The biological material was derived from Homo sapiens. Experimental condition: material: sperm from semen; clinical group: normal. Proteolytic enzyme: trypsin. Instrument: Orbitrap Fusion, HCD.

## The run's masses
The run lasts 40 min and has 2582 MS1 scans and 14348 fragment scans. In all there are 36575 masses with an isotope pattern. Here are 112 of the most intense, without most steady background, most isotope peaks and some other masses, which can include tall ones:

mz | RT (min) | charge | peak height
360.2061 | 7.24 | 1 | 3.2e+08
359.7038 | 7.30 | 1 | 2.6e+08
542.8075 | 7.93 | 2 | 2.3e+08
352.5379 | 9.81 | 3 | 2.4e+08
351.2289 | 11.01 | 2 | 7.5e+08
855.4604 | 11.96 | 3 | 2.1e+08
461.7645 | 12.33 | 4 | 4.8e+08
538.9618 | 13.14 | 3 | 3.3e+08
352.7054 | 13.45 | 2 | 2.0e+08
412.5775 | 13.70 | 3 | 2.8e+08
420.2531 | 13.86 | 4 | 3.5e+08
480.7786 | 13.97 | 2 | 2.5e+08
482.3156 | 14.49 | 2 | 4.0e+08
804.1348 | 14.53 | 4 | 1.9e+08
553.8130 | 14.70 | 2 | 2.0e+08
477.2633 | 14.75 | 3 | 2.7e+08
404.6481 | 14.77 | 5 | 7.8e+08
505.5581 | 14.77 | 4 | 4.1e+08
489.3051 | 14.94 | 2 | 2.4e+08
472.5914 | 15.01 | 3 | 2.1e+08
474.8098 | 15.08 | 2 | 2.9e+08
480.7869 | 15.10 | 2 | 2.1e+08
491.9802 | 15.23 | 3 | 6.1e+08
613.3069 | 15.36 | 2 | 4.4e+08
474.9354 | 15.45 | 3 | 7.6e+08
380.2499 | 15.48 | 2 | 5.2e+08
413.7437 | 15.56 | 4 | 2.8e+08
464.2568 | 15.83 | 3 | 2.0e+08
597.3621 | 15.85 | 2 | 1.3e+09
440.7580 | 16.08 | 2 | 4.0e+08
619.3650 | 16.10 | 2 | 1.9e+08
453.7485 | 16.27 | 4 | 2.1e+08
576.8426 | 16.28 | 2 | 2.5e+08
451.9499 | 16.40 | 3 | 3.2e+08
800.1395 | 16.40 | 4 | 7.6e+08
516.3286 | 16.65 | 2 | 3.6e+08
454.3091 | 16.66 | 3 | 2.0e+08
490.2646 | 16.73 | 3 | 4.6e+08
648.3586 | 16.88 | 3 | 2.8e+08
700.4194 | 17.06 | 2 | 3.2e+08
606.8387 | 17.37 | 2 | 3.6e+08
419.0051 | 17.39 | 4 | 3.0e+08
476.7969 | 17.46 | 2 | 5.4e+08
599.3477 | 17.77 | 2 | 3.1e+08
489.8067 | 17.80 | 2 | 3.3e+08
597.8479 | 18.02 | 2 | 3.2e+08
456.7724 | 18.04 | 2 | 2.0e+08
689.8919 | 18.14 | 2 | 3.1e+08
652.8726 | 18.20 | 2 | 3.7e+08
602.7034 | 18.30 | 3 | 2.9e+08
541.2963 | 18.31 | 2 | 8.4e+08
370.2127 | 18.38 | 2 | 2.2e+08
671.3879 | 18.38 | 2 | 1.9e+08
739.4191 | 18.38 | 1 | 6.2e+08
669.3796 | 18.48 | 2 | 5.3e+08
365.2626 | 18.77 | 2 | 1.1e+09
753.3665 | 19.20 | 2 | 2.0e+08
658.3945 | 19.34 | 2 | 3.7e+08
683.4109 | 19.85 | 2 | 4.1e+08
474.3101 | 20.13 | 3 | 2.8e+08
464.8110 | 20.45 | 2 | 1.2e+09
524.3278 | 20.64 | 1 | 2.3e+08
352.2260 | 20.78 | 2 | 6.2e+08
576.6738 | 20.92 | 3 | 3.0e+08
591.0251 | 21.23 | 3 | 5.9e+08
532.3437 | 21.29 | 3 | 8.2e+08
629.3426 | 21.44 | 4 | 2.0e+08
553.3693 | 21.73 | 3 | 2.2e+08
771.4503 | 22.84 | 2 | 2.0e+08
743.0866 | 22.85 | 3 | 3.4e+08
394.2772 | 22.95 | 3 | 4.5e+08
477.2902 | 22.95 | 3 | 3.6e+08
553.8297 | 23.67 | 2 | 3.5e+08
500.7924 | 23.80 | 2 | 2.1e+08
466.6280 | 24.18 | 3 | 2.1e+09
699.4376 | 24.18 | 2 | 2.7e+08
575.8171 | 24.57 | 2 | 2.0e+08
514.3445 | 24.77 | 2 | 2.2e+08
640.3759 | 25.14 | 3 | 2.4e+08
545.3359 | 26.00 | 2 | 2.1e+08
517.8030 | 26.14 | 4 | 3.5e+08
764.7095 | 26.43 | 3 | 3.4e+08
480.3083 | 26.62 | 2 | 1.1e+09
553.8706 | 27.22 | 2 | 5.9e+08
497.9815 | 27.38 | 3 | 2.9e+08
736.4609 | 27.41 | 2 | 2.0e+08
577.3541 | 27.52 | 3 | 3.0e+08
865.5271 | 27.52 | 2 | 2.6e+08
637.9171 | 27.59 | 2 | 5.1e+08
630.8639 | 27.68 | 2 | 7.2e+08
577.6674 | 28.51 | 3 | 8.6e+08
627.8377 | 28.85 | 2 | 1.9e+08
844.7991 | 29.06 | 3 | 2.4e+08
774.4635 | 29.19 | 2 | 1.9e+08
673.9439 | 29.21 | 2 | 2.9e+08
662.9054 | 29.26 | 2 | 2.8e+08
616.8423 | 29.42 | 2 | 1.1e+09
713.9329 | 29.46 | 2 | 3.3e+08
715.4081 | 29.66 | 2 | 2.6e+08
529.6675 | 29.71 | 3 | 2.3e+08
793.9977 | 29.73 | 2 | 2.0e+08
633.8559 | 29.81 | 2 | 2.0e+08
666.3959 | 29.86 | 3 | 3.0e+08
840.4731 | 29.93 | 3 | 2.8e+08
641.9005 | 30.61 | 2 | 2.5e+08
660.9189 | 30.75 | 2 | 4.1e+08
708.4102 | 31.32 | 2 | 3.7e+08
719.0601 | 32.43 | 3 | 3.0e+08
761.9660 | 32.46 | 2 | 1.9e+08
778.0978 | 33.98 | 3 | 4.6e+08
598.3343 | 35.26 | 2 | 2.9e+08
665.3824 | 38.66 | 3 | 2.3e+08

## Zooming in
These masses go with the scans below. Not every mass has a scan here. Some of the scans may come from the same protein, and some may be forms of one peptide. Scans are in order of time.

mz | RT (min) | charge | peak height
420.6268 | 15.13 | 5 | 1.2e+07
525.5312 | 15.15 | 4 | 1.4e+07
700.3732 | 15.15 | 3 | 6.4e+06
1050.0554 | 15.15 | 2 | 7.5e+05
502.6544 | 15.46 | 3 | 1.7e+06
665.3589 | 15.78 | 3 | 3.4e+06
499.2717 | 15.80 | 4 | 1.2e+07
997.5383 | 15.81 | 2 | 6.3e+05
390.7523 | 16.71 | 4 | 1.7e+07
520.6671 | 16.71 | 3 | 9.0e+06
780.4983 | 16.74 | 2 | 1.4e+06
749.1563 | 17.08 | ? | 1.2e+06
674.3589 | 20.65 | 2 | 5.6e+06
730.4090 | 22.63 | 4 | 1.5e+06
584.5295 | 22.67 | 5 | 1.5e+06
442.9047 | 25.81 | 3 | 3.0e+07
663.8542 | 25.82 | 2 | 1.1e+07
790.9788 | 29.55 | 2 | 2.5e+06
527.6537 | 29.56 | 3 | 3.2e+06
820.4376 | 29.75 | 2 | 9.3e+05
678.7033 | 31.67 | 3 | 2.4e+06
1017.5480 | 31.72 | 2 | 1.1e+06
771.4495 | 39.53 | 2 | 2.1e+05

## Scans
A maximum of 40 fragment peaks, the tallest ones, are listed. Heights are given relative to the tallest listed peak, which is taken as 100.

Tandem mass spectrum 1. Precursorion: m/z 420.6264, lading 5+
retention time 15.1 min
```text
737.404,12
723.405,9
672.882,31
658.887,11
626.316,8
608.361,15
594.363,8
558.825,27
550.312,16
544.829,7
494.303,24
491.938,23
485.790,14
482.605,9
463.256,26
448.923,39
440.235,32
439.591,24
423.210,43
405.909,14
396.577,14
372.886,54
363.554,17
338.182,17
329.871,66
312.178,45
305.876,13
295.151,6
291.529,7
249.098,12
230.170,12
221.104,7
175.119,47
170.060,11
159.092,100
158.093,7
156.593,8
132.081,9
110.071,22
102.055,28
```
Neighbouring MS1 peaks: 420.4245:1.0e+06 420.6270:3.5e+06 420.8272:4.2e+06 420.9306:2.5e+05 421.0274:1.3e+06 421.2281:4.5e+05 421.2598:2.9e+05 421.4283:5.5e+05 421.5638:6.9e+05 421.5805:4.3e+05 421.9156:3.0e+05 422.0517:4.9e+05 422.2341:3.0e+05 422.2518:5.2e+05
Rank 1: [TMT6plex]-RK[TMT6plex]EDEVEEWQHR, confident
Protein: Ezrin (EZR, P15311)
Fragment assignments:
ion	m/z
y1	175.119
y2	312.178
y2++	156.593
y3	440.235
y4	626.316
b3+++	291.529
b4++	494.303
b4+++	329.871
b5++	558.825
b5+++	372.886
b6++	608.361
b6+++	405.909
b7++	672.882
b7+++	448.923
b8++	737.404
b8+++	491.938
y1-NH3	158.093
y2-NH3	295.151
y3-NH3	423.210
b4-NH3++	485.790
b5-NH3++	550.312
immonium E	102.055
immonium H	110.071
immonium W	159.092
cleaved tag	230.170

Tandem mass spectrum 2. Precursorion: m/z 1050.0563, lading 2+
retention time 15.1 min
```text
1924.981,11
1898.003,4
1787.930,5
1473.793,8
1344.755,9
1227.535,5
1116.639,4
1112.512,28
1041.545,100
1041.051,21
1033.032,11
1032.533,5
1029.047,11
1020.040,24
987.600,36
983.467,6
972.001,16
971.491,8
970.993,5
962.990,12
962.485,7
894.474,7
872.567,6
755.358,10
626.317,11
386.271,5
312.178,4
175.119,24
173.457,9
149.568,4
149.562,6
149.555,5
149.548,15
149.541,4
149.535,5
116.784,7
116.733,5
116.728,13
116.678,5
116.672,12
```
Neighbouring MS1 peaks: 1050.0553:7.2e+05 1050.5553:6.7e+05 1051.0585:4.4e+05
Same neutral mass as scan 1, at another charge and at about the same time. The peaks in common include that scan's y1, y2 and y4.
Rank 1: [TMT6plex]-RK[TMT6plex]EDEVEEWQHR, confident
Protein: Ezrin (EZR, P15311)
Fragment assignments:
ion	m/z
y1	175.119
y2	312.178
y4	626.317
y5	755.358
y7	983.467
y8	1112.512
y9	1227.535
b1	386.271
b3	872.567
b4	987.600
b5	1116.639
b7	1344.755
b8	1473.793
b10	1787.930
b10++	894.474
b11	1924.981
b11++	962.990
p-H2O++	1041.051
p-NH3++	1041.545

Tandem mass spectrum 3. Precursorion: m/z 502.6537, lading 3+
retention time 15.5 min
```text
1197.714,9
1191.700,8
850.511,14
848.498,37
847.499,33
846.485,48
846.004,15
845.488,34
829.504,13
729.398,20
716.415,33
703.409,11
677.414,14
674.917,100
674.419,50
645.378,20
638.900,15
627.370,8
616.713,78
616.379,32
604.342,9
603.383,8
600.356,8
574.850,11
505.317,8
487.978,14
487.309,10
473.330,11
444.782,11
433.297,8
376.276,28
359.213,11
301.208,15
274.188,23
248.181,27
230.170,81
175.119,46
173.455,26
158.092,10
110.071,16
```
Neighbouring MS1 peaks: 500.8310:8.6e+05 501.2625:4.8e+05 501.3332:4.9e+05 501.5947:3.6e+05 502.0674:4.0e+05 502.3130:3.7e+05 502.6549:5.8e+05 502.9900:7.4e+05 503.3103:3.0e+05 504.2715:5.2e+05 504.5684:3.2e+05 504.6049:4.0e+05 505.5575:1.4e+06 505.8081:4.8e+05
Rank 1: [TMT6plex]-AK[TMT6plex]ETLEK[TMT6plex], probable
Fragment assignments:
ion	m/z
y1	376.276
y2	505.317
y5	848.498
y6++	603.383
b1	301.208
b4++	444.782
y2-H2O	487.309
cleaved tag	230.170

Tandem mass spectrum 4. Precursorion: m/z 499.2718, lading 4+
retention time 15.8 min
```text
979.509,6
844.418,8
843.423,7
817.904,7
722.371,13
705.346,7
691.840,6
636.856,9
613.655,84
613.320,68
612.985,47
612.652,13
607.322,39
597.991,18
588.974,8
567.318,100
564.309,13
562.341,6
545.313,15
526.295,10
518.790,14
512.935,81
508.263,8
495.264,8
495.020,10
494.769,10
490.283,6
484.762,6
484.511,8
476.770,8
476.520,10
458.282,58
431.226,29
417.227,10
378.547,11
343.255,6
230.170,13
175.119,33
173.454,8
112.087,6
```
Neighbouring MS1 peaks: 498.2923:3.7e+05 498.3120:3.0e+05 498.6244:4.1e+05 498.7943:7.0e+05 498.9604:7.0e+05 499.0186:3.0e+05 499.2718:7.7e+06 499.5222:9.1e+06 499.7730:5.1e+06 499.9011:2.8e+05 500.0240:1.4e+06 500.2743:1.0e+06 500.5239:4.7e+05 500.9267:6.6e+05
Rank 1: [TMT6plex]-LDSC[Carbamidomethyl]RPGFGK[TMT6plex]NER, confident
Protein: Zona pellucida-binding protein 2 (ZPBP2, Q6X784)
Fragment assignments:
ion	m/z
y1	175.119
y6++	490.283
y7++	518.790
y8++	567.318
y8+++	378.547
y11+++	512.935
b1	343.255
b2	458.282
b3	545.313
b4	705.346
b5++	431.226
b7++	508.263
b10+++	526.295
b11+++	564.309
b12+++	607.322
y9-NH3++	636.856
y12-NH3++	817.904
b5-NH3	844.418
p-H2O++++	494.769
p-NH3++++	495.020
immonium R-NH3	112.087
cleaved tag	230.170

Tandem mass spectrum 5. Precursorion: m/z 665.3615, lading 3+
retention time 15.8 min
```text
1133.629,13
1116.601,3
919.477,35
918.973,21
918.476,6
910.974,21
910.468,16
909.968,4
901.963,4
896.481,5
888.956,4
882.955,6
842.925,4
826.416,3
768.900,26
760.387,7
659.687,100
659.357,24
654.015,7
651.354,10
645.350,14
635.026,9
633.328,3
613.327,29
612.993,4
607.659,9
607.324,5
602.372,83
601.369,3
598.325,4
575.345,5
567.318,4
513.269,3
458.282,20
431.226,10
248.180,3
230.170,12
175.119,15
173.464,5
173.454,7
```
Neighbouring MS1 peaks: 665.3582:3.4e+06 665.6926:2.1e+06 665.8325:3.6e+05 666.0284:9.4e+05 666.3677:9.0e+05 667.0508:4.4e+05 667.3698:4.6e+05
The same neutral mass as scan 4, at another charge and at about the same time. The peaks in common include that scan's b2, b5++, y1 and y8++.
Rank 1: [TMT6plex]-LDSC[Carbamidomethyl]RPGFGK[TMT6plex]NER, probable
Protein: Zona pellucida-binding protein 2 (ZPBP2, Q6X784)
Fragment assignments:
ion	m/z
y1	175.119
y8	1133.629
y8++	567.318
y11++	768.900
y12++	826.416
b2	458.282
b5++	431.226
y8-NH3	1116.601
y11-NH3++	760.387
b12-NH3++	901.963
p-H2O+++	659.357
p-NH3+++	659.687
cleaved tag	230.170

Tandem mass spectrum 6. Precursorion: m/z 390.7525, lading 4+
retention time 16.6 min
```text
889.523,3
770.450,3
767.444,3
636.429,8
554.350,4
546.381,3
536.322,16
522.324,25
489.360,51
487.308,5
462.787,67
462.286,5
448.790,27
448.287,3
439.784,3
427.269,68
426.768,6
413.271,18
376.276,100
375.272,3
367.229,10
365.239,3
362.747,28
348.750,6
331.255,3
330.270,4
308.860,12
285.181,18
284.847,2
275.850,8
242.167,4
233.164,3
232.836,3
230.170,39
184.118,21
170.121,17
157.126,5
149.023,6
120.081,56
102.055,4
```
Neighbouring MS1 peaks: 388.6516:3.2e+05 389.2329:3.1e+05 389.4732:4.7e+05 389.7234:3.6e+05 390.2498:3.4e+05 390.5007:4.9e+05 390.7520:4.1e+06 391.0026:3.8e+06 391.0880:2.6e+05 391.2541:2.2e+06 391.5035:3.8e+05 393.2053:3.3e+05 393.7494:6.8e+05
Rank 1: [TMT6plex]-HK[TMT6plex]EAFLK[TMT6plex], confident
Protein: Dihydrolipoyllysine-residue succinyltransferase component of 2-oxoglutarate dehydrogenase complex, mitochondrial (DLST, P36957)
Fragment assignments:
ion	m/z
y1	376.276
y2	489.360
y3	636.429
b1	367.229
b1++	184.118
b2++	362.747
b2+++	242.167
b3++	427.269
b3+++	285.181
b4++	462.787
b4+++	308.860
b5++	536.322
internal K[TMT6plex]E	487.308
immonium E	102.055
immonium F	120.081
cleaved tag	230.170

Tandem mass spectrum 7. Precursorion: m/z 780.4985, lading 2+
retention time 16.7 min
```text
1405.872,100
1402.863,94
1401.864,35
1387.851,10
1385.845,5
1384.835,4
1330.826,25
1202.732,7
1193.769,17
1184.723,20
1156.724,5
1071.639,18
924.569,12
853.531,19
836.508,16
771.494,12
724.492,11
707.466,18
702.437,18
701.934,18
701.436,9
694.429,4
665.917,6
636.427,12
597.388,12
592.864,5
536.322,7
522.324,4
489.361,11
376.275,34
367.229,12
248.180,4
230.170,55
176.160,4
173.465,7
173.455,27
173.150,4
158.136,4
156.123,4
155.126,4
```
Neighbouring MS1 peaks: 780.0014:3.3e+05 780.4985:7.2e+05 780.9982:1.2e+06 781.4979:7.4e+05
Same neutral mass as scan 6, in a different charge state and at about the same time. Recurring here: that scan's b1, b5++, y1, y2 and y3.
Rank 1: [TMT6plex]-HK[TMT6plex]EAFLK[TMT6plex], confident
Protein: Dihydrolipoyllysine-residue succinyltransferase component of 2-oxoglutarate dehydrogenase complex, mitochondrial (DLST, P36957)
Fragment assignments:
ion	m/z
y1	376.275
y2	489.361
y3	636.427
y4	707.466
y5	836.508
y6	1193.769
y6++	597.388
b1	367.229
b2	724.492
b3	853.531
b4	924.569
b5	1071.639
b5++	536.322
b6	1184.723
b6++	592.864
a6	1156.724
p-H2O++	771.494
cleaved tag	230.170

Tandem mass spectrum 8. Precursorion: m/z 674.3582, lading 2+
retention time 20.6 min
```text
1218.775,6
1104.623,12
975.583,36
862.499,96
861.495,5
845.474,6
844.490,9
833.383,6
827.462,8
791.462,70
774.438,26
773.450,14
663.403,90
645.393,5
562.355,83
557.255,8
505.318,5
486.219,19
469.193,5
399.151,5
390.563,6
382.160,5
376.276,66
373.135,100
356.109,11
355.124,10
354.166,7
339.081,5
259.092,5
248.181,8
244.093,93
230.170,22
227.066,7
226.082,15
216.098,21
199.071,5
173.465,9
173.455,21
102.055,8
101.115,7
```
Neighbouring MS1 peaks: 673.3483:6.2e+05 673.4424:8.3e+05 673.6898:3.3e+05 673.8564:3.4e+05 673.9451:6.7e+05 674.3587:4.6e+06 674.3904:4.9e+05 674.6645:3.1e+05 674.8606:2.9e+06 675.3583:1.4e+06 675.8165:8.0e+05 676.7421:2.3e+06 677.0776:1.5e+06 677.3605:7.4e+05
Rank 1: NEELAQTWK[TMT6plex], confident
Protein: Nuclear protein localization protein 4 homolog (NPLOC4, Q8TAT6)
Fragment assignments:
ion	m/z
y1	376.276
y2	562.355
y3	663.403
y4	791.462
y5	862.499
y6	975.583
y7	1104.623
b2	244.093
b3	373.135
b4	486.219
b5	557.255
y3-H2O	645.393
y4-H2O	773.450
y4-NH3	774.438
y5-H2O	844.490
y5-NH3	845.474
b2-H2O	226.082
b2-NH3	227.066
b3-H2O	355.124
b3-NH3	356.109
b4-NH3	469.193
a2	216.098
internal EE	259.092
immonium E	102.055
cleaved tag	230.170

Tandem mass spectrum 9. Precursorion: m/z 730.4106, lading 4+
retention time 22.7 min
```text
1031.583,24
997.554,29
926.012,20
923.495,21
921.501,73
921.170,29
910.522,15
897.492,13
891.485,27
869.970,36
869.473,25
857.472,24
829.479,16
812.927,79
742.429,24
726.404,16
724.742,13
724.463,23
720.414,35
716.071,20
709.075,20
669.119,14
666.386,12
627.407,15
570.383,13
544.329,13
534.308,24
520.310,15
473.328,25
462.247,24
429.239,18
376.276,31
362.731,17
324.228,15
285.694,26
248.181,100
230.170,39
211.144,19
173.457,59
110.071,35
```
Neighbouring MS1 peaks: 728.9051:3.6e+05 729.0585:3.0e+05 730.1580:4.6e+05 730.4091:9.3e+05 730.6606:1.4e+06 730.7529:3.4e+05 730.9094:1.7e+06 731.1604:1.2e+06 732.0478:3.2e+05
Rank 1: [TMT6plex]-NLSPTPASPNQGPPPQVPVSPGPPK[TMT6plex], probable
Protein: Endoplasmic reticulum junction formation protein lunapark (LNPK, Q9C0E8)
Fragment assignments:
ion	m/z
y1	376.276
y2	473.328
y3	570.383
y3++	285.694
y4	627.407
y5	724.463
y5++	362.731
b3	544.329
b5	742.429
b7	910.522
b8	997.554
cleaved tag	230.170

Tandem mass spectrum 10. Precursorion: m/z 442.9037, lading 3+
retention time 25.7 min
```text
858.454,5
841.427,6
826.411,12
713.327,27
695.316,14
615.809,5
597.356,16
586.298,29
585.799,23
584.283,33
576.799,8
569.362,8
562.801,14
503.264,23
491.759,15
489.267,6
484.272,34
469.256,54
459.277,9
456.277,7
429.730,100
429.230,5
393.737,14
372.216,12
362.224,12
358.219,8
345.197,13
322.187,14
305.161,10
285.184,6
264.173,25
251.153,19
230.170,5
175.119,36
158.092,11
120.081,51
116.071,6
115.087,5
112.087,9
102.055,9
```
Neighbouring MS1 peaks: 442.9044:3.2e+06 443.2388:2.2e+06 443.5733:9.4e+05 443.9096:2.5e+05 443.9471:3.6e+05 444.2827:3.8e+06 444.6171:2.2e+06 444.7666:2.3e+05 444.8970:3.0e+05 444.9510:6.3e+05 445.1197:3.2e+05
Rank 1: [TMT6plex]-DRIEDFFR, confident
Protein: Zona pellucida-binding protein 2 (ZPBP2, Q6X784)
Fragment assignments:
ion	m/z
y1	175.119
y2	322.187
y3	469.256
y4	584.283
y5	713.327
y6	826.411
y7++	491.759
b1	345.197
b2++	251.153
b4++	372.216
b5	858.454
b5++	429.730
b6++	503.264
b7++	576.799
y1-NH3	158.092
y2-NH3	305.161
y5-H2O	695.316
b2-NH3	484.272
b3-NH3	597.356
b5-NH3	841.427
immonium E	102.055
immonium R-NH3	112.087
immonium F	120.081
cleaved tag	230.170

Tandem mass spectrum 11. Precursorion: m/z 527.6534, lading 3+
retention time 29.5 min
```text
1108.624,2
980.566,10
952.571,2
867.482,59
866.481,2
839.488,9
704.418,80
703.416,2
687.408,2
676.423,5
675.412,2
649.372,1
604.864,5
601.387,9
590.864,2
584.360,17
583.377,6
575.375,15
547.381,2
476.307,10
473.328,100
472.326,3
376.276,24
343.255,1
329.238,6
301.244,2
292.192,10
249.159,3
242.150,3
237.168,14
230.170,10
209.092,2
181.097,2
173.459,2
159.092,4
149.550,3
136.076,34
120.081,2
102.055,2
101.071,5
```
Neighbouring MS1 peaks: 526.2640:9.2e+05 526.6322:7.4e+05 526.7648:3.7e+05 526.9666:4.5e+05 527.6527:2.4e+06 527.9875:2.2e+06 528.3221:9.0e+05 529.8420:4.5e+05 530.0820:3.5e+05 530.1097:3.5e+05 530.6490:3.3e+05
Rank 1: [TMT6plex]-VFVEYIQPK[TMT6plex], confident
Protein: Ubiquitin conjugation factor E4 A (UBE4A, Q14139)
Fragment assignments:
ion	m/z
y1	376.276
y2	473.328
y2++	237.168
y3	601.387
b1	329.238
b2	476.307
b3	575.375
b4	704.418
b5	867.482
b6	980.566
b7	1108.624
y3-H2O	583.377
y3-NH3	584.360
a1	301.244
a3	547.381
a4	676.423
a5	839.488
a6	952.571
internal IQ	242.150
immonium Q	101.071
immonium E	102.055
immonium F	120.081
immonium Y	136.076
cleaved tag	230.170

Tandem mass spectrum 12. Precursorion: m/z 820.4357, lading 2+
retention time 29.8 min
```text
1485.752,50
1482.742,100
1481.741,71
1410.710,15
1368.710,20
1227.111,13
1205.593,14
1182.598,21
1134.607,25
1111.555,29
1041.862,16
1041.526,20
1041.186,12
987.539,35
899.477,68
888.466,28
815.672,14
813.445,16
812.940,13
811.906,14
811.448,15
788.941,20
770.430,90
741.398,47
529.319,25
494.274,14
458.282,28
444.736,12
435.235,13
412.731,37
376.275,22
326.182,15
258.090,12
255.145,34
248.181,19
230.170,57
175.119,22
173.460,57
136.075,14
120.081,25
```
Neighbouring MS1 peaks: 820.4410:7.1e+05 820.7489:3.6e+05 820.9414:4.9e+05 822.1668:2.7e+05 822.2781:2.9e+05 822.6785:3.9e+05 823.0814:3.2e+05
Rank 1: [TMT6plex]-K[Succinyl]APDFVFYAPR, probable
Protein: Ezrin (EZR, P15311) (or a close relative)
Fragment assignments:
ion	m/z
y1	175.119
y7	899.477
y9	1111.555
y10	1182.598
b1	458.282
b2	529.319
b4	741.398
b5	888.466
b5++	444.736
b6	987.539
b6++	494.274
b7	1134.607
b9	1368.710
y2-NH3	255.145
y3-NH3	326.182
immonium F	120.081
immonium Y	136.075
cleaved tag	230.170

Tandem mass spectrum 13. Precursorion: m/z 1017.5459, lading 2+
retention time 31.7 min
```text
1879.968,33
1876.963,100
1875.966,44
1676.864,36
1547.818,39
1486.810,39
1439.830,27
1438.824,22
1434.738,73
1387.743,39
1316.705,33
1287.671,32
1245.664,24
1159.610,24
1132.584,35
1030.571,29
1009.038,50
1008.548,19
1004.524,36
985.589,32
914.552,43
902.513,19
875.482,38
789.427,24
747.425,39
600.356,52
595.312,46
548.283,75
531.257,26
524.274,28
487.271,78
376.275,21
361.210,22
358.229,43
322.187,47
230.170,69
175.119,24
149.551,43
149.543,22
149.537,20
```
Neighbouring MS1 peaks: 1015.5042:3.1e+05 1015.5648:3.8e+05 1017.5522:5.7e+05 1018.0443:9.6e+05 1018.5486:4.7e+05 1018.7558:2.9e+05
Rank 1: [TMT6plex]-QEIFQEQLAAVPEFR, confident
Protein: Coatomer subunit gamma-1 (COPG1, Q9Y678)
Fragment assignments:
ion	m/z
y1	175.119
y2	322.187
y4	548.283
y7	789.427
y8	902.513
y9	1030.571
y10	1159.610
y11	1287.671
y12	1434.738
y13	1547.818
y14	1676.864
b1	358.229
b2	487.271
b3	600.356
b4	747.425
b5	875.482
b6	1004.524
b7	1132.584
b8	1245.664
b9	1316.705
b10	1387.743
b11	1486.810
y4-NH3	531.257
p-H2O++	1008.548
p-NH3++	1009.038
cleaved tag	230.170

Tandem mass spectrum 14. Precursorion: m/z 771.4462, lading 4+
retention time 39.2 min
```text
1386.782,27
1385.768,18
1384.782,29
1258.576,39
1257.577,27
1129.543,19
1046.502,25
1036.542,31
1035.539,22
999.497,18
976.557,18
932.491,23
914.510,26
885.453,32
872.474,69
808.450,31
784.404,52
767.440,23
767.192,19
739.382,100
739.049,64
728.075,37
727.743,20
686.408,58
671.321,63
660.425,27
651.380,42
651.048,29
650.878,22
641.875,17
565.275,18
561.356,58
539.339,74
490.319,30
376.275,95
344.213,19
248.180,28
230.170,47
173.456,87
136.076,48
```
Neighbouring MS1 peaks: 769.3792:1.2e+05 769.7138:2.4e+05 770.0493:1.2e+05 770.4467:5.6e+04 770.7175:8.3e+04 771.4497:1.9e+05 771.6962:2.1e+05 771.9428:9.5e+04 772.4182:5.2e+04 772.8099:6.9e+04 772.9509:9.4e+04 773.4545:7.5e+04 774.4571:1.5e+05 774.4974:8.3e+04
Rank 1: no peptide assigned

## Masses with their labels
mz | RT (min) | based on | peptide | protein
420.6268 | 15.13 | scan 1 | [TMT6plex]-RK[TMT6plex]EDEVEEWQHR | EZR
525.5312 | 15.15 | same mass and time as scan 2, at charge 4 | [TMT6plex]-RK[TMT6plex]EDEVEEWQHR | EZR
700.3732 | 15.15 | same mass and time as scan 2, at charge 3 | [TMT6plex]-RK[TMT6plex]EDEVEEWQHR | EZR
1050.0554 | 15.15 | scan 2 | [TMT6plex]-RK[TMT6plex]EDEVEEWQHR | EZR
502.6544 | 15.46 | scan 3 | [TMT6plex]-AK[TMT6plex]ETLEK[TMT6plex] | -
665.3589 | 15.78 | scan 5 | [TMT6plex]-LDSC[Carbamidomethyl]RPGFGK[TMT6plex]NER | ZPBP2
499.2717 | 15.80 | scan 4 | [TMT6plex]-LDSC[Carbamidomethyl]RPGFGK[TMT6plex]NER | ZPBP2
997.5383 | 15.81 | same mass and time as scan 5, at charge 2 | [TMT6plex]-LDSC[Carbamidomethyl]RPGFGK[TMT6plex]NER | ZPBP2
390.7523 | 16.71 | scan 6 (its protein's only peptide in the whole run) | [TMT6plex]-HK[TMT6plex]EAFLK[TMT6plex] | DLST (rests on one peptide)
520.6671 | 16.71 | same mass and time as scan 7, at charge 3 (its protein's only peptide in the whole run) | [TMT6plex]-HK[TMT6plex]EAFLK[TMT6plex] | DLST (rests on one peptide)
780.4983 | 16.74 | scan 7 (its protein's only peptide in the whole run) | [TMT6plex]-HK[TMT6plex]EAFLK[TMT6plex] | DLST (rests on one peptide)
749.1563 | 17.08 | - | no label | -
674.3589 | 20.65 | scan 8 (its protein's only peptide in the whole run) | NEELAQTWK[TMT6plex] | NPLOC4 (rests on one peptide)
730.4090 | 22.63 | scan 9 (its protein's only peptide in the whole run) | [TMT6plex]-NLSPTPASPNQGPPPQVPVSPGPPK[TMT6plex] | LNPK (rests on one peptide)
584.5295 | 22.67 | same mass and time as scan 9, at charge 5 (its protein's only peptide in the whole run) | [TMT6plex]-NLSPTPASPNQGPPPQVPVSPGPPK[TMT6plex] | LNPK (rests on one peptide)
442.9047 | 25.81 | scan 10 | [TMT6plex]-DRIEDFFR | ZPBP2
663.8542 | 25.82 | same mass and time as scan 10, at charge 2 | [TMT6plex]-DRIEDFFR | ZPBP2
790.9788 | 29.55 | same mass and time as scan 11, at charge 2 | [TMT6plex]-VFVEYIQPK[TMT6plex] | UBE4A
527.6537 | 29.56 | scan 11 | [TMT6plex]-VFVEYIQPK[TMT6plex] | UBE4A
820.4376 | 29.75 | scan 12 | [TMT6plex]-K[Succinyl]APDFVFYAPR | EZR (or a close relative)
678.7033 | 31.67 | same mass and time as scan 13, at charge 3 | [TMT6plex]-QEIFQEQLAAVPEFR | COPG1
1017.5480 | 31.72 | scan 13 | [TMT6plex]-QEIFQEQLAAVPEFR | COPG1
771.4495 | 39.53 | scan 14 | no label | -

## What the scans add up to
- Scans 1, 2 and 12: 2 peptides of Ezrin (EZR, P15311). These scans cover residues 263-273 and 437-448 of its 586 residues. 1 of the peptides could also come from a close relative.
- Scans 4, 5 and 10: 2 peptides of Zona pellucida-binding protein 2 (ZPBP2, Q6X784). These scans cover residues 239-246 and 275-287 of its 338 residues.